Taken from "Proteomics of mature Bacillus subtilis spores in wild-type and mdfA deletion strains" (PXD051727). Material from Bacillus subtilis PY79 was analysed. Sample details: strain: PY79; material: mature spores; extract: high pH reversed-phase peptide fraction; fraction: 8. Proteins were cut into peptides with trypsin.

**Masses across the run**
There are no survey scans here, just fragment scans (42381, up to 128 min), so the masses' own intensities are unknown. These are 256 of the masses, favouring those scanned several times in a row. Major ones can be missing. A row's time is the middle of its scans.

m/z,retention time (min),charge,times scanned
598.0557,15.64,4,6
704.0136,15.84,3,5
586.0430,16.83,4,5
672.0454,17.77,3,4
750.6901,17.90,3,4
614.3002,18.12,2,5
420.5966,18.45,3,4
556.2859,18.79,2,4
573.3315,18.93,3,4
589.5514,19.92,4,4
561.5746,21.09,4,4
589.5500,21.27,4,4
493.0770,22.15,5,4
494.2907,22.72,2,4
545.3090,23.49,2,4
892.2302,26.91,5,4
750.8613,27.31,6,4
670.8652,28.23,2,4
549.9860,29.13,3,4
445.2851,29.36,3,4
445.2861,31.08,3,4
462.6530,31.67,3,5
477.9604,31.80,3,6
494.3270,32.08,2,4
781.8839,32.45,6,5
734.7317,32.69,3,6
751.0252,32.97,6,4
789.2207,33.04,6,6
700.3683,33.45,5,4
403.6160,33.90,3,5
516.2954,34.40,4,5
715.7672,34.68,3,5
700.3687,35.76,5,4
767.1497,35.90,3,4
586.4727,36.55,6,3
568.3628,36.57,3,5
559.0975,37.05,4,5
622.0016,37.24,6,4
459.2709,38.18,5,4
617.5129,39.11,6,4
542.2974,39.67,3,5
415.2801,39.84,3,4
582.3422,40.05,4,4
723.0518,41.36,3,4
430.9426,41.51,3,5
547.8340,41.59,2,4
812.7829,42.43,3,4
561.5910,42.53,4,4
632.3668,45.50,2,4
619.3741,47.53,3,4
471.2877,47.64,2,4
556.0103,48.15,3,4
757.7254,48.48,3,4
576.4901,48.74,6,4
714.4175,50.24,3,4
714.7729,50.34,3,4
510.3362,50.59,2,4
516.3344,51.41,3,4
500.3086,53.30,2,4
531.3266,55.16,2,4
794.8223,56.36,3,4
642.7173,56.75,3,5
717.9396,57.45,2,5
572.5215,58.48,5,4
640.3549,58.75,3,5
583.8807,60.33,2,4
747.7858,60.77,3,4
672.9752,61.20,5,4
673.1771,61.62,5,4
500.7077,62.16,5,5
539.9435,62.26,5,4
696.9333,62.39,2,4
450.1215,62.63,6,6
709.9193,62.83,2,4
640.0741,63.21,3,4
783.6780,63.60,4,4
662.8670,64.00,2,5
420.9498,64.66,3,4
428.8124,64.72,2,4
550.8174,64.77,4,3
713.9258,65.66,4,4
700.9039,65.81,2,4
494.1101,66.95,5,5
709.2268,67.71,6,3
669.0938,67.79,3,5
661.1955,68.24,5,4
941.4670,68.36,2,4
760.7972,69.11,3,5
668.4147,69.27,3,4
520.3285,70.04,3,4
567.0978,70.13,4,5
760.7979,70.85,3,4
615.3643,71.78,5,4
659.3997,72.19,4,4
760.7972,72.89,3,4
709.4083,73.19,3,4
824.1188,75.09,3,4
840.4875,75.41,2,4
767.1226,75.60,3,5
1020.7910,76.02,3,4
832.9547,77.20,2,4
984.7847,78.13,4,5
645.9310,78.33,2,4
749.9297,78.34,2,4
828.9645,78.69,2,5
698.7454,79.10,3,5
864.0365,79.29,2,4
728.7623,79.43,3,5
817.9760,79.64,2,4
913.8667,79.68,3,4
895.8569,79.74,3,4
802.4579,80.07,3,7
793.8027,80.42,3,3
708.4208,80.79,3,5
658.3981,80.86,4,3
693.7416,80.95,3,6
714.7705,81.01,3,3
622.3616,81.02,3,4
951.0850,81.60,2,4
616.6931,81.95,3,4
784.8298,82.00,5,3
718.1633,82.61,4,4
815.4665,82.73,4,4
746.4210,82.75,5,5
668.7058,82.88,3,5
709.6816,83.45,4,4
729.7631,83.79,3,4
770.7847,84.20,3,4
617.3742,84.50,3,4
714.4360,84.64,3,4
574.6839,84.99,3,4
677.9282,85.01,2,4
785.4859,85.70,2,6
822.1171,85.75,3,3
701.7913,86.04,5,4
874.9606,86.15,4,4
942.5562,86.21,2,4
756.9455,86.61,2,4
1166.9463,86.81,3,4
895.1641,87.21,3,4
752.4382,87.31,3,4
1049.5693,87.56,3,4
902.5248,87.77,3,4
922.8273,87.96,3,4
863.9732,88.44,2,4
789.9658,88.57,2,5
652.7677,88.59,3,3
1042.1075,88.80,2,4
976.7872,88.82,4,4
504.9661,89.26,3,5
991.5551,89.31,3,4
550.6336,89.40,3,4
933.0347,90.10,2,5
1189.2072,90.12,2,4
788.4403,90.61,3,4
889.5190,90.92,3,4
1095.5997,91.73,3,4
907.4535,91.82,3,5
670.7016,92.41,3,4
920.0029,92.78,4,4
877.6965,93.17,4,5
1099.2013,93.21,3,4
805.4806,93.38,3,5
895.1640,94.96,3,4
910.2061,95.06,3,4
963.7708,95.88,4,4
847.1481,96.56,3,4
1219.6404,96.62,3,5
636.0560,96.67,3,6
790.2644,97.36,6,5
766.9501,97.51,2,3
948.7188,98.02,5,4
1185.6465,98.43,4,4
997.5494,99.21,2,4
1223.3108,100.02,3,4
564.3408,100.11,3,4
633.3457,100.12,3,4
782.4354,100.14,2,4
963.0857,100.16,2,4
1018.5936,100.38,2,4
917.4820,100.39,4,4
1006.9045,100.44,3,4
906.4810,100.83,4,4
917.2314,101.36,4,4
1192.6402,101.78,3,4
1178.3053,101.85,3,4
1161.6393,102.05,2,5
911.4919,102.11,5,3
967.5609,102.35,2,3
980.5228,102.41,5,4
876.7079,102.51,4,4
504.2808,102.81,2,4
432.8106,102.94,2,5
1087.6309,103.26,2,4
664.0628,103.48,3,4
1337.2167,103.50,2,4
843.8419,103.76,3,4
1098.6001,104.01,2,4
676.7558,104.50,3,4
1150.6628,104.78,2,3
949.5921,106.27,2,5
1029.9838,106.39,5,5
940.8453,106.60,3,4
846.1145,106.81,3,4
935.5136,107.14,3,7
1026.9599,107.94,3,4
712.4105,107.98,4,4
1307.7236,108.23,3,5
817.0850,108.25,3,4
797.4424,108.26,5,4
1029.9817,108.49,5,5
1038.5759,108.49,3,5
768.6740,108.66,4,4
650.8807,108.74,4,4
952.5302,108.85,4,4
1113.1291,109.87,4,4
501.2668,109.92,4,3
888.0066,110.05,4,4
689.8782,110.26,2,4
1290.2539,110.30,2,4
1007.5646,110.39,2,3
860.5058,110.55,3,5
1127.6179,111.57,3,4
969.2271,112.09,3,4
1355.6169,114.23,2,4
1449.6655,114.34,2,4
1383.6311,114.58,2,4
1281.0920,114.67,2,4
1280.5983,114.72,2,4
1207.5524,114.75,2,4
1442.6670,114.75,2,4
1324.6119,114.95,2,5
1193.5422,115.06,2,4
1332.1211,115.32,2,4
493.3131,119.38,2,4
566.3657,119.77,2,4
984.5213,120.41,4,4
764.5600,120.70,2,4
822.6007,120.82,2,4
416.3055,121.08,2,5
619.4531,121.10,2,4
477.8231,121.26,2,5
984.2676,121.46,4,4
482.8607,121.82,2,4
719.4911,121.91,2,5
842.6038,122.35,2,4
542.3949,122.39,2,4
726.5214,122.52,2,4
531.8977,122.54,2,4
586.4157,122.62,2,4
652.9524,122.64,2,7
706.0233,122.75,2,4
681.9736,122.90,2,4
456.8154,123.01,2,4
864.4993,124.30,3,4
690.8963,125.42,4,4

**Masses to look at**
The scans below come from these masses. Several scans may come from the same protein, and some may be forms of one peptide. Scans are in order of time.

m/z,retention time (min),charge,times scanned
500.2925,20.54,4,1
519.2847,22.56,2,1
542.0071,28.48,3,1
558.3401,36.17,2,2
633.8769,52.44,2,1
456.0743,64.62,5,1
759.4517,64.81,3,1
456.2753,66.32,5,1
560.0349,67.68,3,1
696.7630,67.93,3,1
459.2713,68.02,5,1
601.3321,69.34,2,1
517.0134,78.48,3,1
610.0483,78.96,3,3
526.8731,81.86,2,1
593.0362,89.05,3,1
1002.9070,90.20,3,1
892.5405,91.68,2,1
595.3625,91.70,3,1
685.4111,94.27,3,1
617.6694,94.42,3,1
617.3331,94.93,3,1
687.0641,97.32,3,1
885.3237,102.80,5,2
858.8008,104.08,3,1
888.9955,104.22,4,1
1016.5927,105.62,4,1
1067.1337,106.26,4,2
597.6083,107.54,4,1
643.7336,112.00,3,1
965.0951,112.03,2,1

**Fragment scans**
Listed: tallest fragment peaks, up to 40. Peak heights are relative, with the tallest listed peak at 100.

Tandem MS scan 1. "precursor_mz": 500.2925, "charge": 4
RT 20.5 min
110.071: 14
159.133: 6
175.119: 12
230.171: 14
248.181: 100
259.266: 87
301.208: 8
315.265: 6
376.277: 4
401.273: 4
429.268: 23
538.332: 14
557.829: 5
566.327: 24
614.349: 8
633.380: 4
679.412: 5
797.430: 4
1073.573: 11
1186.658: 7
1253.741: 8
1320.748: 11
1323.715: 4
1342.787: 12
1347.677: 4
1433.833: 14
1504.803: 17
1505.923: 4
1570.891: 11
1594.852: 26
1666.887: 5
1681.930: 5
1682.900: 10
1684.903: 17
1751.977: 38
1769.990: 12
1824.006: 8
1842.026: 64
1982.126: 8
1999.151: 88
Peak identities: no assignments
Potential peptides: no reliable match

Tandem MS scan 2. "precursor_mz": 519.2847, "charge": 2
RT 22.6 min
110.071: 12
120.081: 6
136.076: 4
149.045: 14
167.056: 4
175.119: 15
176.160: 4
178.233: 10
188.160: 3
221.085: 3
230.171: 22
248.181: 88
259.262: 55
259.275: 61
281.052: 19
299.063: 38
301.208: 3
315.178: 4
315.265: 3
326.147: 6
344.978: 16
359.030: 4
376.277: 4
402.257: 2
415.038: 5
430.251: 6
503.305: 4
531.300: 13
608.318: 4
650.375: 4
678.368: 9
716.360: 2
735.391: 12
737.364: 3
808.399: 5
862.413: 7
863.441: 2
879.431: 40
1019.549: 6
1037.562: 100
Peak identities:
175.119  y1 +R
608.318  y5
737.364  y6 +E
301.208  b1 +[TMT6plex]-A
430.251  b2 +E
531.300  b3 +T
678.368  b4 +F
735.391  b5 +G
863.441  b6 +Q
402.257  a2
503.305  a3
650.375  a4
1037.562  precursor
120.081  imm. F
230.171  whole tag
Potential peptides:
  [TMT6plex]-AETFGQR (90%)
Source protein: Ribosomal RNA small subunit methyltransferase G (rsmG, P25813)

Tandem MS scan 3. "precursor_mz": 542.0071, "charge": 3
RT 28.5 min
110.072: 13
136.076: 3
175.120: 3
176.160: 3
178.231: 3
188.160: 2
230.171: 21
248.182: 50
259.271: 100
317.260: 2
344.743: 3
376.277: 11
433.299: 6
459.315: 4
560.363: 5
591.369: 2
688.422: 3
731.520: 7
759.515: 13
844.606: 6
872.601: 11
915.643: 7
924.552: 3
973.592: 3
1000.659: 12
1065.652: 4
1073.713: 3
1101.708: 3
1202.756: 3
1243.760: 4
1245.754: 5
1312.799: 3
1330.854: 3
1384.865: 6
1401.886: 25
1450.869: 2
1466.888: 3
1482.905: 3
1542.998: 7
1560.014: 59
Peak identities:
376.277  y1 +K[TMT6plex]
344.743  b2++ +[TMT6plex]-K[TMT6plex]T
759.515  b3 +A
872.601  b4 +L
1000.659  b5 +Q
1101.708  b6 +T
459.315  y2-CH4SO
560.363  y3-CH4SO
688.422  y4-CH4SO
973.592  y7-CH4SO
731.520  a3
844.606  a4
1073.713  a6
230.171  whole tag
Potential peptides:
  [TMT6plex]-K[TMT6plex]TALQTM[Oxidation]K[TMT6plex] (90%)
Source protein: Minor cardiolipin synthase ClsB (clsB, P45865)

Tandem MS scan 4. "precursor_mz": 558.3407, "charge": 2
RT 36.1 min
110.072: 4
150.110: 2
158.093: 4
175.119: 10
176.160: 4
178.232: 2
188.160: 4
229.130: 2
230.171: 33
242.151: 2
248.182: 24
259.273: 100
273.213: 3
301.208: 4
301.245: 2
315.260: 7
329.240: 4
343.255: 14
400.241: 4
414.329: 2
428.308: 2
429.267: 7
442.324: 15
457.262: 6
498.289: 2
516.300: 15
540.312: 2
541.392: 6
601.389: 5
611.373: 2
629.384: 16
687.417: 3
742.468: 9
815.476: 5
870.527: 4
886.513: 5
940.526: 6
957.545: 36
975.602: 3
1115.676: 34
Peak identities:
175.119  y1 +R
687.417  y6
815.476  y7 +Q
301.208  b1 +[TMT6plex]-A
429.267  b2 +Q
516.300  b3 +S
629.384  b4 +I
742.468  b5 +L
870.527  b6 +Q
158.093  y1-NH3
229.130  y2-NH3
498.289  b3-H2O
611.373  b4-H2O
273.213  a1
601.389  a4
1115.676  precursor
230.171  whole tag
Potential peptides:
  [TMT6plex]-AQSILQAR (99%)
Source protein: Thioredoxin reductase (trxB, P80880)

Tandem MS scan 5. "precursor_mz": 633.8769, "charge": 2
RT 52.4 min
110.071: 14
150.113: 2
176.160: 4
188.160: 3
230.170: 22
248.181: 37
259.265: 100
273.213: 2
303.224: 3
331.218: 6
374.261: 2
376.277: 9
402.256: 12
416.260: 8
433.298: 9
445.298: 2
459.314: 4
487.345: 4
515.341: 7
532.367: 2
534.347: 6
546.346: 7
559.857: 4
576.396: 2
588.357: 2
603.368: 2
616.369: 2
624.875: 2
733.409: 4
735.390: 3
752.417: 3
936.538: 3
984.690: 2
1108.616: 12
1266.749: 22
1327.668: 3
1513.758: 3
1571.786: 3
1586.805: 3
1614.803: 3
Compared with scan 3, the neutral mass is about 357.26 Da lighter. Recurring here: scan 3's y1. Moved by the same mass: scan 3's b3 to 402.256 (b2 here), b4 to 515.341 (b3 here).
Peak identities:
376.277  y1 +K[TMT6plex]
752.417  y4 +QTM[Oxidation]
936.538  y6 +AL
331.218  b1 +[TMT6plex]-T
402.256  b2 +A
515.341  b3 +L
459.314  y2-CH4SO
735.390  y4-NH3
303.224  a1
374.261  a2
487.345  a3
624.875  precursor-H2O++
1266.749  precursor
230.170  whole tag
Potential peptides:
  [TMT6plex]-TALQTM[Oxidation]K[TMT6plex] (98%)
Source protein: Minor cardiolipin synthase ClsB (clsB, P45865)

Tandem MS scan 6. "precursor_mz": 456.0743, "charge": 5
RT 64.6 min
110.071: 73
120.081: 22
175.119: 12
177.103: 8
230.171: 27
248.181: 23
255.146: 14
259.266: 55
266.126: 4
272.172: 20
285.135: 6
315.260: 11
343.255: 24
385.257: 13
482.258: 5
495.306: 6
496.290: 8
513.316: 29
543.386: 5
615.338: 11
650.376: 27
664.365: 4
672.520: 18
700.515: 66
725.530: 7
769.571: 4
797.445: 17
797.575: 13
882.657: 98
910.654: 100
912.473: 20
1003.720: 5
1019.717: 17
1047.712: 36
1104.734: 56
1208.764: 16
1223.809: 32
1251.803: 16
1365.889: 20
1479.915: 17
Peak identities:
175.119  y1 +R
272.172  y2 +P
385.257  y3 +I
513.316  y4 +Q
650.376  y5 +H
797.445  y6 +F
912.473  y7 +D
343.255  b1 +[TMT6plex]-I
700.515  b2 +K[TMT6plex]
797.575  b3 +P
910.654  b4 +I
1047.712  b5 +H
1104.734  b6 +G
1251.803  b7 +F
1479.915  b9 +ID
255.146  y2-NH3
495.306  y4-H2O
496.290  y4-NH3
315.260  a1
672.520  a2
769.571  a3
882.657  a4
1019.717  a5
1223.809  a7
266.126  HQ internal
285.135  FH internal
110.071  imm. H
120.081  imm. F
230.171  whole tag
Potential peptides:
  [TMT6plex]-IK[TMT6plex]PIHGFIDFHQIPR (99%)
Source protein: Uncharacterized protein YurQ (yurQ, O32158)

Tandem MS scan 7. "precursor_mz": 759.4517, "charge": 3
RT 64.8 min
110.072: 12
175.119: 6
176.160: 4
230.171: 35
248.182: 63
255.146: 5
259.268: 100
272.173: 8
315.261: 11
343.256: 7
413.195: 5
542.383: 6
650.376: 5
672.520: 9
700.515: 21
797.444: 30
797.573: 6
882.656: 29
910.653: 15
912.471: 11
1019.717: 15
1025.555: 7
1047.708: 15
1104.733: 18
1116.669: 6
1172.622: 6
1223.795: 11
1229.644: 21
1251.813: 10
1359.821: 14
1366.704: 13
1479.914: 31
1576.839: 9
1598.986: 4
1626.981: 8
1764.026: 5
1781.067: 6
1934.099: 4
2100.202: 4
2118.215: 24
The same neutral mass as scan 6, at another charge and at about the same time. Recurring here: scan 6's b6, b7, b9, y1, y2, y5, y6 and y7.
Peak identities:
175.119  y1 +R
272.173  y2 +P
650.376  y5 +HQI
797.444  y6 +F
912.471  y7 +D
1025.555  y8 +I
1172.622  y9 +F
1229.644  y10 +G
1366.704  y11 +H
1576.839  y13 +PI
1934.099  y14 +K[TMT6plex]
343.256  b1 +[TMT6plex]-I
700.515  b2 +K[TMT6plex]
797.573  b3 +P
910.653  b4 +I
1047.708  b5 +H
1104.733  b6 +G
1251.813  b7 +F
1479.914  b9 +ID
1626.981  b10 +F
1764.026  b11 +H
255.146  y2-NH3
315.261  a1
672.520  a2
882.656  a4
1019.717  a5
1598.986  a10
413.195  FHQ internal
110.072  imm. H
230.171  whole tag
Potential peptides:
  [TMT6plex]-IK[TMT6plex]PIHGFIDFHQIPR (99%)
Source protein: Uncharacterized protein YurQ (yurQ, O32158)

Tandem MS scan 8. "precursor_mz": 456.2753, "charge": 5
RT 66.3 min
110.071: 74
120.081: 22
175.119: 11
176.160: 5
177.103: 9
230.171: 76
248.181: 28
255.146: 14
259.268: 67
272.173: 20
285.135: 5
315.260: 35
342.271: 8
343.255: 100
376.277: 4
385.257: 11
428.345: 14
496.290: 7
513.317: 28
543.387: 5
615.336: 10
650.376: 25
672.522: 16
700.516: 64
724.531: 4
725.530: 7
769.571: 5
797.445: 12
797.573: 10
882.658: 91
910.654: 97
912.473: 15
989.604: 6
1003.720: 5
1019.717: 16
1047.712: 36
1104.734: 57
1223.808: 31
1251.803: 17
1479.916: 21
Peak identities:
175.119  y1 +R
272.173  y2 +P
385.257  y3 +I
513.317  y4 +Q
650.376  y5 +H
797.445  y6 +F
912.473  y7 +D
343.255  b1 +[TMT6plex]-I
700.516  b2 +K[TMT6plex]
797.573  b3 +P
910.654  b4 +I
1047.712  b5 +H
1104.734  b6 +G
1251.803  b7 +F
1479.916  b9 +ID
255.146  y2-NH3
496.290  y4-NH3
315.260  a1
672.522  a2
769.571  a3
882.658  a4
1019.717  a5
1223.808  a7
285.135  FH internal
110.071  imm. H
120.081  imm. F
230.171  whole tag
Potential peptides:
  [TMT6plex]-IK[TMT6plex]PIHGFIDFHQIPR with an M+1 precursor (99%)
Source protein: Uncharacterized protein YurQ (yurQ, O32158)

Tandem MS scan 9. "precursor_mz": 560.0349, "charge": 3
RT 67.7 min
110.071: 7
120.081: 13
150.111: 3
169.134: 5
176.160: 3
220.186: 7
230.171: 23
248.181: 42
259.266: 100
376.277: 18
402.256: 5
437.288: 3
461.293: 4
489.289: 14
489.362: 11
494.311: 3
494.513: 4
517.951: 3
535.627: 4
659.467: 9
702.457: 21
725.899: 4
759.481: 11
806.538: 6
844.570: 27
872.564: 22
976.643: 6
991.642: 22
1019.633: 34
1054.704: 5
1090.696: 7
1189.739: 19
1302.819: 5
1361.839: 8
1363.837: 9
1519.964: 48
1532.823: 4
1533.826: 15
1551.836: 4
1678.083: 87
Peak identities:
376.277  y1 +K[TMT6plex]
489.362  y2 +L
659.467  y4 +VA
806.538  y5 +F
976.643  y7 +GL
702.457  b2 +[TMT6plex]-K[TMT6plex]N[Deamidated]
759.481  b3 +G
872.564  b4 +L
1019.633  b5 +F
1189.739  b7 +VA
1302.819  b8 +L
844.570  a4
991.642  a5
1678.083  precursor
120.081  imm. F
230.171  whole tag
Potential peptides:
  [TMT6plex]-K[TMT6plex]N[Deamidated]GLFVALK[TMT6plex] (99%)
Source protein: Ribosomal RNA small subunit methyltransferase G (rsmG, P25813)

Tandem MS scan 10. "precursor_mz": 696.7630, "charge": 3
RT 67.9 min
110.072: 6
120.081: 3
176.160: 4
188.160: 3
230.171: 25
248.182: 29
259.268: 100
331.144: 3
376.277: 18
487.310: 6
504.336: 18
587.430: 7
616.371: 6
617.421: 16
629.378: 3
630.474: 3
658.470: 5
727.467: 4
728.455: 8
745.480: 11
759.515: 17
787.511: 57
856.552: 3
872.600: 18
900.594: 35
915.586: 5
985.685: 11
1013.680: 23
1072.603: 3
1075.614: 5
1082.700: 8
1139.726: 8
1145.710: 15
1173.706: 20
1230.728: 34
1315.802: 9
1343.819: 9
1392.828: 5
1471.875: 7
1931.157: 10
Peak identities:
376.277  y1 +K[TMT6plex]
504.336  y2 +Q
617.421  y3 +L
745.480  y4 +Q
915.586  y6 +GI
1075.614  y7 +C[Carbamidomethyl]
587.430  b1 +[TMT6plex]-K[TMT6plex]
658.470  b2 +A
787.511  b3 +E
900.594  b4 +L
1013.680  b5 +L
1173.706  b6 +C[Carbamidomethyl]
1230.728  b7 +G
1343.819  b8 +I
1471.875  b9 +Q
487.310  y2-NH3
727.467  y4-H2O
728.455  y4-NH3
630.474  a2
759.515  a3
872.600  a4
985.685  a5
1145.710  a6
331.144  LC[Carbamidomethyl]G internal
230.171  whole tag
Potential peptides:
  [TMT6plex]-K[TMT6plex]AELLC[Carbamidomethyl]GIQLQK[TMT6plex] (99%)
Source protein: UPF0637 protein YktB (yktB, Q45498)

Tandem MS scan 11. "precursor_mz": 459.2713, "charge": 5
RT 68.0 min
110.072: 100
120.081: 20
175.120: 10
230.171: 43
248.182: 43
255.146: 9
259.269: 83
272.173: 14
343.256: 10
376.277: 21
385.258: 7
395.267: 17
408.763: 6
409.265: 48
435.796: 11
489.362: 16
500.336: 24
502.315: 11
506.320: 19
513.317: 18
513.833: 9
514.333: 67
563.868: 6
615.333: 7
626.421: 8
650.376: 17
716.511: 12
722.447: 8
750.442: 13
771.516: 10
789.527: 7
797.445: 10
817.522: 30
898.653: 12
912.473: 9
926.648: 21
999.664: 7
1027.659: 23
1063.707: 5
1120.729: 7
Relative to scan 6, this peptide measures about 15.99 Da heavier. Shared peaks include that scan's b1, y1, y2, y3, y4, y5, y6 and y7. Moved by the same mass: scan 6's b4 to 926.648, b5 to 1063.707, b6 to 1120.729.
Peak identities:
175.120  y1 +R
272.173  y2 +P
385.258  y3 +I
513.317  y4 +Q
650.376  y5 +H
797.445  y6 +F
912.473  y7 +D
615.333  y10++ +GFI
343.256  b1 +[TMT6plex]-I
926.648  b4 +K[TMT6plex]P[Oxidation]I
1063.707  b5 +H
1120.729  b6 +G
255.146  y2-NH3
898.653  a4
110.072  imm. H
120.081  imm. F
230.171  whole tag
Potential peptides:
  [TMT6plex]-IK[TMT6plex]P[Oxidation]IHGFIDFHQIPR (65%)
Source protein: Uncharacterized protein YurQ (yurQ, O32158), if the peptide is right

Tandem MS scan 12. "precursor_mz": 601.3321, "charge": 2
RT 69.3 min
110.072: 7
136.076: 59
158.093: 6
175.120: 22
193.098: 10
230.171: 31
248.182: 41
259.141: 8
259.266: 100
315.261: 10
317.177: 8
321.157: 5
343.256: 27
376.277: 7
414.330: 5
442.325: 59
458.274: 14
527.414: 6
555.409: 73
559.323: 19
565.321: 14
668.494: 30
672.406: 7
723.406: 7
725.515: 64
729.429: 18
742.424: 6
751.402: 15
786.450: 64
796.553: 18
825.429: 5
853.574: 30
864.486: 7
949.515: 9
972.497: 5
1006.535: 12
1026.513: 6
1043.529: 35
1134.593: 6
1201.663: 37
Peak identities:
175.120  y1 +R
825.429  y6
565.321  b3 +[TMT6plex]-FST
751.402  b4 +W
864.486  b5 +L
158.093  y1-NH3
321.157  y2-NH3
723.406  a4
1201.663  precursor
136.076  imm. Y
230.171  whole tag
Potential peptides:
  [TMT6plex]-FSTWLYR (90%)
Source protein: ECF RNA polymerase sigma factor SigW (sigW, Q45585)

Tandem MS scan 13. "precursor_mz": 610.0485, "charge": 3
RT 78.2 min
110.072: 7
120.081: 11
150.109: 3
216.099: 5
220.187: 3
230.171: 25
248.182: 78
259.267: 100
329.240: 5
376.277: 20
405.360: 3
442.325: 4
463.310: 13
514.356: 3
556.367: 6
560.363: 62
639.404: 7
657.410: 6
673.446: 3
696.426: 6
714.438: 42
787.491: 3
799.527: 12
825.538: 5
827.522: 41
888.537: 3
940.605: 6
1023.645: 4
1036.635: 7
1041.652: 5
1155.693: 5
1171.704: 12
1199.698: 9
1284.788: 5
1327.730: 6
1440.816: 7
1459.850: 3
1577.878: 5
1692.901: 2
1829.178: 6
Peak identities:
376.277  y1 +K[TMT6plex]
463.310  y2 +S
560.363  y3 +P
673.446  y4 +L
787.491  y5 +N
888.537  y6 +T
329.240  b1 +[TMT6plex]-V
442.325  b2 +L
556.367  b3 +N
657.410  b4 +T
714.438  b5 +G
827.522  b6 +L
940.605  b7 +I
1041.652  b8 +T
1155.693  b9 +N
639.404  b4-H2O
696.426  b5-H2O
1023.645  b8-H2O
799.527  a6
216.099  NT internal
230.171  whole tag
Potential peptides:
  [TMT6plex]-VLNTGLITNLPSK[TMT6plex] (99%)
Source protein: Alpha-galactosidase (melA, O34645)

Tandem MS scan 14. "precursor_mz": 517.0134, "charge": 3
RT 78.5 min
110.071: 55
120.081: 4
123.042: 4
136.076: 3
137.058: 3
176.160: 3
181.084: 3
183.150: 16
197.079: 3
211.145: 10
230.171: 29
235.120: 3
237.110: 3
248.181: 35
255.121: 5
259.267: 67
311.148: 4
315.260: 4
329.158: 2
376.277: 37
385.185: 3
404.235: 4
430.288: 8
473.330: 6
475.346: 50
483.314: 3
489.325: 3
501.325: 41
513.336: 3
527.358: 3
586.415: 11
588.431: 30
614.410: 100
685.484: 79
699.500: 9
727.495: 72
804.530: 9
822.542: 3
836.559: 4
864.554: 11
Peak identities:
376.277  y1 +K[TMT6plex]
475.346  y2 +V
588.431  y3 +L
685.484  y4 +P
822.542  y5 +H
430.288  b2 +[TMT6plex]-IS
501.325  b3 +A
614.410  b4 +L
727.495  b5 +L
864.554  b6 +H
483.314  b3-H2O
315.260  a1
473.330  a3
586.415  a4
699.500  a5
836.559  a6
183.150  PL-CO internal
211.145  PL internal
235.120  HP internal
110.071  imm. H
230.171  whole tag
Potential peptides:
  [TMT6plex]-ISALLHPLVK[TMT6plex] (99%)
Source protein: Cytochrome c biogenesis protein ResC (resC, P35162)

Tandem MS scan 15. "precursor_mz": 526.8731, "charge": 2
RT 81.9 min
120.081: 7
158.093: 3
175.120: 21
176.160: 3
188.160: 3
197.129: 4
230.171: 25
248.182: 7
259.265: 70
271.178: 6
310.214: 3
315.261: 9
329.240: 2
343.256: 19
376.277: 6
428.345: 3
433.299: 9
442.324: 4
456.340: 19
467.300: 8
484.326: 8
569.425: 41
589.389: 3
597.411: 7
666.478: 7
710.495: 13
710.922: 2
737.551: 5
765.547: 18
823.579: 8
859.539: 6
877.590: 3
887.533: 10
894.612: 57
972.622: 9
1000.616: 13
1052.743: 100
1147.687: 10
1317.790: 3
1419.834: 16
Peak identities:
175.120  y1 +R
484.326  y4 +PVL
597.411  y5 +L
710.495  y6 +I
343.256  b1 +[TMT6plex]-L
456.340  b2 +I
569.425  b3 +L
666.478  b4 +P
765.547  b5 +V
158.093  y1-NH3
271.178  y2-NH3
467.300  y4-NH3
315.261  a1
428.345  a2
737.551  a5
1052.743  precursor
310.214  LPV internal
230.171  whole tag
Potential peptides:
  [TMT6plex]-LILPVLR (99%)
Source protein: Putative rRNA methyltransferase YqxC (yqxC, P19672)
Probable second peptide in the scan: [TMT6plex]-RPIGSFIFLGPTGVGK[TMT6plex] (4+, m/z 526.82): y1 376.277, y2 433.299, y4 589.389, b6 887.533, b7 1000.616, b8 1147.687, b10 1317.790

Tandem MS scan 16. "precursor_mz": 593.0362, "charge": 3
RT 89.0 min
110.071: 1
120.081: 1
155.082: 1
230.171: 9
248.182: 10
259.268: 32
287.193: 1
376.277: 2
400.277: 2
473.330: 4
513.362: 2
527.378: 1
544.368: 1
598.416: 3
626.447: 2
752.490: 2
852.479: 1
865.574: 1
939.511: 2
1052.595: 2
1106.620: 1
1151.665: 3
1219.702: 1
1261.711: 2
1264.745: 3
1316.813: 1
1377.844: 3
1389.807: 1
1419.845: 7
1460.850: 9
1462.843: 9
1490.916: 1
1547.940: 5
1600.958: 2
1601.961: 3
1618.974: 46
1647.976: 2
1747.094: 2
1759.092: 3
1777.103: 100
Peak identities:
376.277  y1 +K[TMT6plex]
1151.665  y8
1264.745  y9 +I
1490.916  y11 +IL
287.193  b1 +[TMT6plex]-G
400.277  b2 +I
513.362  b3 +L
626.447  b4 +I
1777.103  precursor
230.171  whole tag
Potential peptides:
  [TMT6plex]-GILIDGVVYLEK[TMT6plex] (40%)
Source protein: SPbeta prophage-derived uncharacterized protein YoqR (yoqR, O31921), if the peptide is right
Probable second peptide in the scan: [TMT6plex]-ALLAPGLPGIVAPK[TMT6plex] (3+, m/z 592.39): y2 473.330, b3 527.378, y3 544.368, b4 598.416, b6 752.490, b7 865.574

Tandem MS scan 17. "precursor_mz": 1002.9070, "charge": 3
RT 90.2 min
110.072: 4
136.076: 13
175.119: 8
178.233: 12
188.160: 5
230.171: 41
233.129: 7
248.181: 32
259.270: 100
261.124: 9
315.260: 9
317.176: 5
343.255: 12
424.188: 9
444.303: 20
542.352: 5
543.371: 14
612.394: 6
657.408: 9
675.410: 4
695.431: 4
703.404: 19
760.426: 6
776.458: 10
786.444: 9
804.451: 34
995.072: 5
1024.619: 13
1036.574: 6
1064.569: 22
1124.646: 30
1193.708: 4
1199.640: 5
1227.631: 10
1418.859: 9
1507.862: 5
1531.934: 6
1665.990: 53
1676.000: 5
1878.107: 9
Peak identities:
175.119  y1 +R
657.408  y6
786.444  y7 +E
1124.646  y10 +PLQ
1665.990  y13 +PSK[TMT6plex]
343.255  b1 +[TMT6plex]-L
444.303  b2 +T
543.371  b3 +V
703.404  b4 +C[Carbamidomethyl]
804.451  b5 +T
1064.569  b7 +PY
1227.631  b8 +Y
776.458  y12-NH3++
315.260  a1
675.410  a4
1036.574  a7
1199.640  a8
233.129  PY-CO internal
261.124  PY internal
424.188  PYY internal
542.352  PSK[TMT6plex] internal
136.076  imm. Y
230.171  whole tag
Potential peptides:
  [TMT6plex]-LTVC[Carbamidomethyl]TPYYIPSK[TMT6plex]PLQEALINAR with an M+1 precursor (99%)
Source protein: Minor cardiolipin synthase ClsB (clsB, P45865)

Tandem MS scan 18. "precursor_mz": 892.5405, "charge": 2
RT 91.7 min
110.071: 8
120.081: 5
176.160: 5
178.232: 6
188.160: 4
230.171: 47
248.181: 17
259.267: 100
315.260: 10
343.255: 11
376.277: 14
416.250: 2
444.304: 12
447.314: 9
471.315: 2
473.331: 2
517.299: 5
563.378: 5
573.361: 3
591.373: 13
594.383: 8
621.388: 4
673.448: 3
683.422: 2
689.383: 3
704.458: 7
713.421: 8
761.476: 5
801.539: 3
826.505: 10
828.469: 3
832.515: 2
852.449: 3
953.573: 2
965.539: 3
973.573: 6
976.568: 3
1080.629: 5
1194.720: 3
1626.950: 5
Peak identities:
376.277  y1 +K[TMT6plex]
447.314  y2 +A
594.383  y3 +F
1080.629  y9
343.255  b1 +[TMT6plex]-I
444.304  b2 +T
591.373  b3 +F
704.458  b4 +I
761.476  b5 +G
832.515  b6 +A
976.568  b8 +GS
573.361  b3-H2O
315.260  a1
563.378  a3
120.081  imm. F
230.171  whole tag
Potential peptides:
  [TMT6plex]-ITFIGAGSTIFAK[TMT6plex] (99%)
Source protein: Alpha-galactosidase (melA, O34645)

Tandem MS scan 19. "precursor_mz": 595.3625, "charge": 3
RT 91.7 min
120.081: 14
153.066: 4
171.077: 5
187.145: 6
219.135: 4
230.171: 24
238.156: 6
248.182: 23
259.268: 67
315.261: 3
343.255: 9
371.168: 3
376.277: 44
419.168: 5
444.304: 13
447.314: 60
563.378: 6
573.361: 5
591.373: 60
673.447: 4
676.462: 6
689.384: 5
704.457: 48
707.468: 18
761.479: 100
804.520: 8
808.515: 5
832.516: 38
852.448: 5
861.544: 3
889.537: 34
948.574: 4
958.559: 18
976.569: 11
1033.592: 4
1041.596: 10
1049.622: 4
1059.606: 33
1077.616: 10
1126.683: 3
The same neutral mass as scan 18, in a different charge state and at about the same time. Shared peaks include scan 18's b2, b3, b4, b5, b6, b8, y1 and y2.
Peak identities:
376.277  y1 +K[TMT6plex]
447.314  y2 +A
707.468  y4 +IF
808.515  y5 +T
343.255  b1 +[TMT6plex]-I
444.304  b2 +T
591.373  b3 +F
704.457  b4 +I
761.479  b5 +G
832.516  b6 +A
889.537  b7 +G
976.569  b8 +S
1077.616  b9 +T
573.361  b3-H2O
958.559  b8-H2O
1059.606  b9-H2O
315.261  a1
563.378  a3
676.462  a4
804.520  a6
861.544  a7
948.574  a8
1049.622  a9
120.081  imm. F
230.171  whole tag
Potential peptides:
  [TMT6plex]-ITFIGAGSTIFAK[TMT6plex] (99%)
Source protein: Alpha-galactosidase (melA, O34645)

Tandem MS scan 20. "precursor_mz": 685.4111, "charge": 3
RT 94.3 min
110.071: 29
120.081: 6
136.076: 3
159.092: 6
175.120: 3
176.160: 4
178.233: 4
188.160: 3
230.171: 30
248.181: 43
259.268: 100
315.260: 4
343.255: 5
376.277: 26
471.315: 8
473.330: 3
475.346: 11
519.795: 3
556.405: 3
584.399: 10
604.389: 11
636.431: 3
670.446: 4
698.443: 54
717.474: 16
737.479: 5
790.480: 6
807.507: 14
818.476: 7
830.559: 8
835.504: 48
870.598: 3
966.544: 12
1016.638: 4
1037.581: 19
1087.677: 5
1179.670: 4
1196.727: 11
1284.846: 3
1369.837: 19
Peak identities:
376.277  y1 +K[TMT6plex]
475.346  y2 +V
604.389  y3 +E
717.474  y4 +L
830.559  y5 +L
1016.638  y6 +W
1087.677  y7 +A
343.255  b1 +[TMT6plex]-I
471.315  b3 +AG
584.399  b4 +I
698.443  b5 +N
835.504  b6 +H
966.544  b7 +M
1037.581  b8 +A
818.476  b6-NH3
315.260  a1
556.405  a4
670.446  a5
807.507  a6
110.071  imm. H
159.092  imm. W
230.171  whole tag
Potential peptides:
  [TMT6plex]-IAGINHMAWLLEVK[TMT6plex] with an M+1 precursor (99%)
Source protein: Alpha-galactosidase (melA, O34645)

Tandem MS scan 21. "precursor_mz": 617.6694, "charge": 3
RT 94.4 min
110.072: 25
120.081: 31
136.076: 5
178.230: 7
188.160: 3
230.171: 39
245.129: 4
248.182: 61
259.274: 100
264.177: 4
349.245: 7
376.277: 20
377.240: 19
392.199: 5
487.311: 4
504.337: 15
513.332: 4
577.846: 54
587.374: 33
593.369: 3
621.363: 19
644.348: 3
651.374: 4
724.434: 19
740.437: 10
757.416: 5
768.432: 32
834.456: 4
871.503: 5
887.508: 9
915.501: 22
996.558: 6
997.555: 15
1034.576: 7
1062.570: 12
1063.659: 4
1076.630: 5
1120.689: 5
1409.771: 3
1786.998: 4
Peak identities:
376.277  y1 +K[TMT6plex]
504.337  y2 +Q
651.374  y3 +M[Oxidation]
377.240  b1 +[TMT6plex]-F
621.363  b3 +PF
768.432  b4 +F
915.501  b5 +F
1062.570  b6 +F
487.311  y2-NH3
587.374  y3-CH4SO
724.434  y4-CH4SO
871.503  y5-CH4SO
1409.771  y9-CH4SO
349.245  a1
593.369  a3
740.437  a4
887.508  a5
1034.576  a6
392.199  PFF internal
110.072  imm. H
120.081  imm. F
230.171  whole tag
Potential peptides:
  [TMT6plex]-FPFFFFHM[Oxidation]QK[TMT6plex] with an M+1 precursor (99%)
Source protein: Minor cardiolipin synthase ClsB (clsB, P45865)

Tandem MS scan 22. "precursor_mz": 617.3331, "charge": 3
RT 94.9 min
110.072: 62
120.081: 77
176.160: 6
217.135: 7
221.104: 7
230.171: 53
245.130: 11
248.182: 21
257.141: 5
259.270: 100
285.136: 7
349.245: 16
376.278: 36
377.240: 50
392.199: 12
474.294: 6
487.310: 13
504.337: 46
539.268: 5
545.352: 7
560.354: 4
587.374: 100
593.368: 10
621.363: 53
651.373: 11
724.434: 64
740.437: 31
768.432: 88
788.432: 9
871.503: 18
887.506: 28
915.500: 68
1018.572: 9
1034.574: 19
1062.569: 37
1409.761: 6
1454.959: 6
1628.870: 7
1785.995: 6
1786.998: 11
Peak identities:
376.278  y1 +K[TMT6plex]
504.337  y2 +Q
651.373  y3 +M[Oxidation]
788.432  y4 +H
377.240  b1 +[TMT6plex]-F
474.294  b2 +P
621.363  b3 +F
768.432  b4 +F
915.500  b5 +F
1062.569  b6 +F
487.310  y2-NH3
587.374  y3-CH4SO
724.434  y4-CH4SO
871.503  y5-CH4SO
1018.572  y6-CH4SO
1409.761  y9-CH4SO
349.245  a1
593.368  a3
740.437  a4
887.506  a5
1034.574  a6
217.135  PF-CO internal
245.130  PF internal
257.141  FH-CO internal
285.136  FH internal
392.199  PFF internal
539.268  PFFF internal
110.072  imm. H
120.081  imm. F
230.171  whole tag
Potential peptides:
  [TMT6plex]-FPFFFFHM[Oxidation]QK[TMT6plex] (99%)
Source protein: Minor cardiolipin synthase ClsB (clsB, P45865)

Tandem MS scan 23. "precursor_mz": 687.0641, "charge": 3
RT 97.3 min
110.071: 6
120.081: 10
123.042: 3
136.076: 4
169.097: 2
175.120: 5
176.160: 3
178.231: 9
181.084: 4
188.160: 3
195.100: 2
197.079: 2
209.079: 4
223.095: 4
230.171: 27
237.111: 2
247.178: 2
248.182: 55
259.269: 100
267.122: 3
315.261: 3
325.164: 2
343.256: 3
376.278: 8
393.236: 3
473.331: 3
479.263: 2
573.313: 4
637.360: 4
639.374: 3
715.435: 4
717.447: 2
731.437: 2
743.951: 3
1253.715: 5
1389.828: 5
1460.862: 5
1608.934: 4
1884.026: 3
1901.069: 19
Peak identities:
175.120  y1 +R
343.256  b1 +[TMT6plex]-I
573.313  b3 +DD
1389.828  b8
1460.862  b9 +A
315.261  a1
120.081  imm. F
136.076  imm. Y
230.171  whole tag
Potential peptides:
  [TMT6plex]-IDDAFK[TMT6plex]QLAFLYR with an M+1 precursor (60%)
Source protein: UPF0637 protein YktB (yktB, Q45498), if the peptide is right

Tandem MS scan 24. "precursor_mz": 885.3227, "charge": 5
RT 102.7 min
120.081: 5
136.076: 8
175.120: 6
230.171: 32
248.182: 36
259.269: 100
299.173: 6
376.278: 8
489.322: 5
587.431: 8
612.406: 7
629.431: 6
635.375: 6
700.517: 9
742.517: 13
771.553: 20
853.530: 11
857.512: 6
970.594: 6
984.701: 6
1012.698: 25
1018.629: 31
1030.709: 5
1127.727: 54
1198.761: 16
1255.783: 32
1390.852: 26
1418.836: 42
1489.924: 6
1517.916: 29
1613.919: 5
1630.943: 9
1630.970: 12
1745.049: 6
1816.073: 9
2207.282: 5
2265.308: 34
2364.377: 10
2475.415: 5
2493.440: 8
Peak identities:
175.120  y1 +R
629.431  y3 +PK[TMT6plex]
742.517  y4 +I
1018.629  y6 +FE
1630.943  y12
2265.308  y16
2364.377  y17 +V
587.431  b1 +[TMT6plex]-K[TMT6plex]
700.517  b2 +L
771.553  b3 +A
1012.698  b5 +LQ
1127.727  b6 +N[Deamidated]
1198.761  b7 +A
1255.783  b8 +G
1418.836  b9 +Y
1517.916  b10 +V
1745.049  b12 +IN
1816.073  b13 +A
612.406  y3-NH3
1613.919  y12-NH3
2475.415  y18-NH3
984.701  a5
1390.852  a9
1489.924  a10
299.173  INA internal
635.375  GGYK[TMT6plex] internal
120.081  imm. F
136.076  imm. Y
230.171  whole tag
Potential peptides:
  [TMT6plex]-K[TMT6plex]LALQN[Deamidated]AGYVINAIQVGGYK[TMT6plex]PSTVIDFEIPK[TMT6plex]R with an M+2 precursor (90%)
Source protein: Alpha-galactosidase (melA, O34645)

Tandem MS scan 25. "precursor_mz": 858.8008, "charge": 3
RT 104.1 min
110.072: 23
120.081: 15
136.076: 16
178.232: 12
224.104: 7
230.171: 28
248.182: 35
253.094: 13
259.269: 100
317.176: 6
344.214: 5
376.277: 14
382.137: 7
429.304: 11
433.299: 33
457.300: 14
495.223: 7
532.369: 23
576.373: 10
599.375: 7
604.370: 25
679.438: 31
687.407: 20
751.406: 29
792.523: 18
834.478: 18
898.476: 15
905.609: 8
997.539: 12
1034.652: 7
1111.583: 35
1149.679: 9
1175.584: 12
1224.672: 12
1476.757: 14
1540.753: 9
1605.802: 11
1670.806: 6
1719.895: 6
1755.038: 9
Peak identities:
376.277  y1 +K[TMT6plex]
433.299  y2 +G
532.369  y3 +V
679.438  y4 +F
792.523  y5 +L
905.609  y6 +L
1034.652  y7 +E
1149.679  y8 +D
344.214  b2 +[TMT6plex]-GG
457.300  b3 +I
604.370  b4 +F
751.406  b5 +M[Oxidation]
898.476  b6 +F
1175.584  b8 +YN
1540.753  b11 +IHD
687.407  b5-CH4SO
834.478  b6-CH4SO
997.539  b7-CH4SO
1111.583  b8-CH4SO
1224.672  b9-CH4SO
1476.757  b11-CH4SO
1605.802  b12-CH4SO
429.304  a3
576.373  a4
253.094  HD internal
382.137  HDE internal
495.223  IHDE internal
110.072  imm. H
120.081  imm. F
136.076  imm. Y
230.171  whole tag
Potential peptides:
  [TMT6plex]-GGIFM[Oxidation]FYNIHDELLFVGK[TMT6plex] (99%)
Source protein: Uncharacterized protein YurQ (yurQ, O32158)

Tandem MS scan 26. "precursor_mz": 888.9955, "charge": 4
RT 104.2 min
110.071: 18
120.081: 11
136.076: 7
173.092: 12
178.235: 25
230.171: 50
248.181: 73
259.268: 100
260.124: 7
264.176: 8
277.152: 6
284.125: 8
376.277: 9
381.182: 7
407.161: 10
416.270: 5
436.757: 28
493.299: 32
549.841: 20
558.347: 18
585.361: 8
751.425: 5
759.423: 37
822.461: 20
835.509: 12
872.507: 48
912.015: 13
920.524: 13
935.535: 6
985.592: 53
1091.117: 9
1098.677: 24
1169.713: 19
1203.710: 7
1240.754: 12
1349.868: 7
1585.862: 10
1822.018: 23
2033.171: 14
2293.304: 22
Peak identities: no assignments
Potential peptides: no reliable match

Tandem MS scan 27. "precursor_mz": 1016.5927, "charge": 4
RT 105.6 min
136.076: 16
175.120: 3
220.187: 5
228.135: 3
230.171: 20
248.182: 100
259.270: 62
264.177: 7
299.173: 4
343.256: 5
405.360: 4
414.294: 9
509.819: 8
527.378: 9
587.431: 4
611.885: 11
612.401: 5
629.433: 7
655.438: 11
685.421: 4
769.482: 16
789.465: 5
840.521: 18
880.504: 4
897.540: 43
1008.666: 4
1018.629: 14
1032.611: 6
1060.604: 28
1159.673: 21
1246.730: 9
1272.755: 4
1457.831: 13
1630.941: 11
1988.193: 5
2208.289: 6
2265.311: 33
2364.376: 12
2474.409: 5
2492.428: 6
Peak identities:
175.120  y1 +R
629.433  y3 +PK[TMT6plex]
1018.629  y6 +FEI
509.819  y6++
1630.941  y12
1988.193  y13 +K[TMT6plex]
2208.289  y15 +GY
2265.311  y16 +G
2364.376  y17 +V
2492.428  y18 +Q
343.256  b1 +[TMT6plex]-L
414.294  b2 +A
527.378  b3 +L
655.438  b4 +Q
769.482  b5 +N
840.521  b6 +A
897.540  b7 +G
1060.604  b8 +Y
1159.673  b9 +V
1272.755  b10 +I
1457.831  b12 +NA
612.401  y3-NH3
2474.409  y18-H2O
1032.611  a8
228.135  IN internal
299.173  INA internal
136.076  imm. Y
230.171  whole tag
Potential peptides:
  [TMT6plex]-LALQNAGYVINAIQVGGYK[TMT6plex]PSTVIDFEIPK[TMT6plex]R with an M+1 precursor (98%)
Source protein: Alpha-galactosidase (melA, O34645)

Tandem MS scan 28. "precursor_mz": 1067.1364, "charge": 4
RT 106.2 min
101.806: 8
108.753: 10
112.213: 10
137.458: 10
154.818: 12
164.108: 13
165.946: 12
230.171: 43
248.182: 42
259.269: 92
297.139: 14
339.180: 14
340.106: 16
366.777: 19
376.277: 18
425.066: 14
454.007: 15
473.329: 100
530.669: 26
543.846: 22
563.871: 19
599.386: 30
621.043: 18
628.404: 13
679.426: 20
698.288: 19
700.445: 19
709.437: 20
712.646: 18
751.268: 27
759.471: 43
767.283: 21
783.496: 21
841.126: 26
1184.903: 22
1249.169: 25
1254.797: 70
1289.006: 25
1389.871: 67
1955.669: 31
Peak identities:
376.277  y1 +K[TMT6plex]
473.329  y2 +P
563.871  b6++
599.386  b7++ +A
1254.797  b8 +G
709.437  b9++ +Y
230.171  whole tag
Potential peptides:
  [TMT6plex]-K[TMT6plex]LALQNAGYVINAIQVGGYK[TMT6plex]PSTVIDFEIPK[TMT6plex] with an M+2 precursor (55%)
Source protein: Alpha-galactosidase (melA, O34645), if the peptide is right

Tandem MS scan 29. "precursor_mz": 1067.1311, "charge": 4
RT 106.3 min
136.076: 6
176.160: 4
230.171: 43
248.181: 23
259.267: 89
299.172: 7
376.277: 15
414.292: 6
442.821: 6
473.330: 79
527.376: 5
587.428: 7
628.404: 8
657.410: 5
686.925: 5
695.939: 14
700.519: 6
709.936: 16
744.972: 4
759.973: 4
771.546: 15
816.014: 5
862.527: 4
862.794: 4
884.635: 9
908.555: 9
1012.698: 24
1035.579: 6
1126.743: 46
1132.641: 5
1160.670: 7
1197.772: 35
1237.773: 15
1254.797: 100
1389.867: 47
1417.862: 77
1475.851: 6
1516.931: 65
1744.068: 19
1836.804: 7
Peak identities:
376.277  y1 +K[TMT6plex]
473.330  y2 +P
862.527  y5 +FEI
587.428  b1 +[TMT6plex]-K[TMT6plex]
700.519  b2 +L
771.546  b3 +A
884.635  b4 +L
442.821  b4++
1012.698  b5 +Q
1126.743  b6 +N
1197.772  b7 +A
1254.797  b8 +G
1417.862  b9 +Y
1516.931  b10 +V
1744.068  b12 +IN
1237.773  b8-NH3
1389.867  a9
299.172  INA internal
136.076  imm. Y
230.171  whole tag
Potential peptides:
  [TMT6plex]-K[TMT6plex]LALQNAGYVINAIQVGGYK[TMT6plex]PSTVIDFEIPK[TMT6plex] with an M+2 precursor (85%)
Source protein: Alpha-galactosidase (melA, O34645)

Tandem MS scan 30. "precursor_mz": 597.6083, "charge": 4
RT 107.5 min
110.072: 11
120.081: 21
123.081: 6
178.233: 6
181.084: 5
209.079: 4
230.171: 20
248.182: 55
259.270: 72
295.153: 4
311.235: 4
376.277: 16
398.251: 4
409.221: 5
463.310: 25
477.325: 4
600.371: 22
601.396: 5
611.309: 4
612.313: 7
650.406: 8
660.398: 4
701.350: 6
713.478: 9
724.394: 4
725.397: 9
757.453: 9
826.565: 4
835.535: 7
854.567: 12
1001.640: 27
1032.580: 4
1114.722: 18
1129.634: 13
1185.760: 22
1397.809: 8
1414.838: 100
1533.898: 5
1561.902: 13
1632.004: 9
Peak identities:
376.277  y1 +K[TMT6plex]
463.310  y2 +S
600.371  y3 +H
854.567  b5
1001.640  b6 +F
1114.722  b7 +L
1185.760  b8 +A
650.406  b9++ +N
1414.838  b10 +D
1561.902  b11 +F
1397.809  b10-NH3
1533.898  a11
110.072  imm. H
120.081  imm. F
230.171  whole tag
Potential peptides:
  [TMT6plex]-RLELLFLANDFLIHSK[TMT6plex] (99%)
Source protein: Uncharacterized protein YgxA (ygxA, Q04385)

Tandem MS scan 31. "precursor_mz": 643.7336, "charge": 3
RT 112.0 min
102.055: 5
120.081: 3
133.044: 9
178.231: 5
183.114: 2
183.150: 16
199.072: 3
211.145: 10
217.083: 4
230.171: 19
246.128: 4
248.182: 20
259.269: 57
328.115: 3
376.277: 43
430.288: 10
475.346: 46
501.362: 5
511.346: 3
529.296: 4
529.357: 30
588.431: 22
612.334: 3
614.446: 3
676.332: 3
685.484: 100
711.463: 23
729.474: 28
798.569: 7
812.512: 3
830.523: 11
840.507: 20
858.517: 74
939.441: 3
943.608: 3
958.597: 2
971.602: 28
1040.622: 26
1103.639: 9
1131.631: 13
Peak identities:
376.277  y1 +K[TMT6plex]
475.346  y2 +V
588.431  y3 +L
685.484  y4 +P
798.569  y5 +L
958.597  y6 +C[Carbamidomethyl]
430.288  b2 +[TMT6plex]-LS
529.357  b3 +V
729.474  b5 +LS
858.517  b6 +E
971.602  b7 +L
1131.631  b8 +C[Carbamidomethyl]
511.346  b3-H2O
711.463  b5-H2O
840.507  b6-H2O
501.362  a3
830.523  a6
943.608  a7
1103.639  a8
183.150  LP-CO internal
199.072  SE-H2O internal
211.145  LP internal
217.083  SE internal
102.055  imm. E
133.044  imm. C(cam)
230.171  whole tag
Potential peptides:
  [TMT6plex]-LSVLSELC[Carbamidomethyl]LPLVK[TMT6plex] (99%)
Source protein: Ribosomal RNA small subunit methyltransferase G (rsmG, P25813)

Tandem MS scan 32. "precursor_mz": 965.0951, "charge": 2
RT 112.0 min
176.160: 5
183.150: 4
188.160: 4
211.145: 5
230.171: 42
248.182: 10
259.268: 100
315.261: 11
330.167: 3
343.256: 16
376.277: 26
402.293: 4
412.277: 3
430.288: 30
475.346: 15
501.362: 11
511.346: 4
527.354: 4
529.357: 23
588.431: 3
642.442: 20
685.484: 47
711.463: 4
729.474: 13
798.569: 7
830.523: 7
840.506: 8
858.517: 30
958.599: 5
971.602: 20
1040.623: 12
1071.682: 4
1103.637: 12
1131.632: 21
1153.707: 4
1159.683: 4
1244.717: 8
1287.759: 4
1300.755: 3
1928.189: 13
Same neutral mass as scan 31, in a different charge state and at about the same time. Recurring here: scan 31's b7, b8, y1, y2, y3, y4, y5 and y6.
Peak identities:
376.277  y1 +K[TMT6plex]
475.346  y2 +V
588.431  y3 +L
685.484  y4 +P
798.569  y5 +L
958.599  y6 +C[Carbamidomethyl]
1071.682  y7 +L
1287.759  y9 +SE
343.256  b1 +[TMT6plex]-L
430.288  b2 +S
529.357  b3 +V
642.442  b4 +L
729.474  b5 +S
858.517  b6 +E
971.602  b7 +L
1131.632  b8 +C[Carbamidomethyl]
1244.717  b9 +L
412.277  b2-H2O
511.346  b3-H2O
711.463  b5-H2O
840.506  b6-H2O
315.261  a1
402.293  a2
501.362  a3
830.523  a6
1103.637  a8
183.150  LP-CO internal
211.145  LP internal
330.167  LSE internal
230.171  whole tag
Potential peptides:
  [TMT6plex]-LSVLSELC[Carbamidomethyl]LPLVK[TMT6plex] (99%)
Source protein: Ribosomal RNA small subunit methyltransferase G (rsmG, P25813)

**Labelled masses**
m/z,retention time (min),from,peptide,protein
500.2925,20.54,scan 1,no label,-
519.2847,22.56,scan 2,[TMT6plex]-AETFGQR,rsmG
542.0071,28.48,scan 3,[TMT6plex]-K[TMT6plex]TALQTM[Oxidation]K[TMT6plex],clsB
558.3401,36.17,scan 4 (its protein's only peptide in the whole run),[TMT6plex]-AQSILQAR,trxB (rests on one peptide)
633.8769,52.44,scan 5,[TMT6plex]-TALQTM[Oxidation]K[TMT6plex],clsB
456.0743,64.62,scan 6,[TMT6plex]-IK[TMT6plex]PIHGFIDFHQIPR,yurQ
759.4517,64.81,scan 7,[TMT6plex]-IK[TMT6plex]PIHGFIDFHQIPR,yurQ
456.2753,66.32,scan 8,[TMT6plex]-IK[TMT6plex]PIHGFIDFHQIPR with an M+1 precursor,yurQ
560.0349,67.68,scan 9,[TMT6plex]-K[TMT6plex]N[Deamidated]GLFVALK[TMT6plex],rsmG
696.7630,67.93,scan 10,[TMT6plex]-K[TMT6plex]AELLC[Carbamidomethyl]GIQLQK[TMT6plex],yktB
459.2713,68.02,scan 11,[TMT6plex]-IK[TMT6plex]P[Oxidation]IHGFIDFHQIPR (uncertain),"yurQ, if the peptide is right"
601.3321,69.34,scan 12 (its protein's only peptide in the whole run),[TMT6plex]-FSTWLYR,sigW (rests on one peptide)
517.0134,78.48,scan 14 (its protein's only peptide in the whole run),[TMT6plex]-ISALLHPLVK[TMT6plex],resC (rests on one peptide)
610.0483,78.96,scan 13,[TMT6plex]-VLNTGLITNLPSK[TMT6plex],melA
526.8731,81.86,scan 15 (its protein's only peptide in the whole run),[TMT6plex]-LILPVLR,yqxC (rests on one peptide)
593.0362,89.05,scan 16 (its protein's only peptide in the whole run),[TMT6plex]-GILIDGVVYLEK[TMT6plex] (only a guess),"yoqR, if the peptide is right (rests on one peptide)"
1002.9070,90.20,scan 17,[TMT6plex]-LTVC[Carbamidomethyl]TPYYIPSK[TMT6plex]PLQEALINAR with an M+1 precursor,clsB
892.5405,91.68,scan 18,[TMT6plex]-ITFIGAGSTIFAK[TMT6plex],melA
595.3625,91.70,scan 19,[TMT6plex]-ITFIGAGSTIFAK[TMT6plex],melA
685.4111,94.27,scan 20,[TMT6plex]-IAGINHMAWLLEVK[TMT6plex] with an M+1 precursor,melA
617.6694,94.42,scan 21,[TMT6plex]-FPFFFFHM[Oxidation]QK[TMT6plex] with an M+1 precursor,clsB
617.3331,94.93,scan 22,[TMT6plex]-FPFFFFHM[Oxidation]QK[TMT6plex],clsB
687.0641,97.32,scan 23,[TMT6plex]-IDDAFK[TMT6plex]QLAFLYR with an M+1 precursor (uncertain),"yktB, if the peptide is right"
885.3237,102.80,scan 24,[TMT6plex]-K[TMT6plex]LALQN[Deamidated]AGYVINAIQVGGYK[TMT6plex]PSTVIDFEIPK[TMT6plex]R with an M+2 precursor,melA
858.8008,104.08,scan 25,[TMT6plex]-GGIFM[Oxidation]FYNIHDELLFVGK[TMT6plex],yurQ
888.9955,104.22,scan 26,no label,-
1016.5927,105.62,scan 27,[TMT6plex]-LALQNAGYVINAIQVGGYK[TMT6plex]PSTVIDFEIPK[TMT6plex]R with an M+1 precursor,melA
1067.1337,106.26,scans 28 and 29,[TMT6plex]-K[TMT6plex]LALQNAGYVINAIQVGGYK[TMT6plex]PSTVIDFEIPK[TMT6plex] with an M+2 precursor,melA
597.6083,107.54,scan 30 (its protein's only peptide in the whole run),[TMT6plex]-RLELLFLANDFLIHSK[TMT6plex],ygxA (rests on one peptide)
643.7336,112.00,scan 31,[TMT6plex]-LSVLSELC[Carbamidomethyl]LPLVK[TMT6plex],rsmG
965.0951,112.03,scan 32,[TMT6plex]-LSVLSELC[Carbamidomethyl]LPLVK[TMT6plex],rsmG

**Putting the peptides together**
- Scans 2, 9, 31 and 32: 3 peptides of Ribosomal RNA small subunit methyltransferase G (rsmG, P25813). These scans cover residues 128-134 and 152-173 of its 239 residues.
- Scans 3, 5, 17, 21 and 22: 4 peptides of Minor cardiolipin synthase ClsB (clsB, P45865). These scans cover residues 113-120, 134-143 and 249-270 of its 398 residues.
- Scans 6, 7, 8 and 25: 2 peptides of Uncharacterized protein YurQ (yurQ, O32158). These scans cover residues 27-41 and 44-61 of its 124 residues. Scan 11 may belong here too.
- Scans 13, 18, 19, 20, 24, 27 and 29: 6 peptides of Alpha-galactosidase (melA, O34645). These scans cover residues 4-16, 70-101, 194-207 and 330-342 of its 432 residues. Scan 28 may belong here too.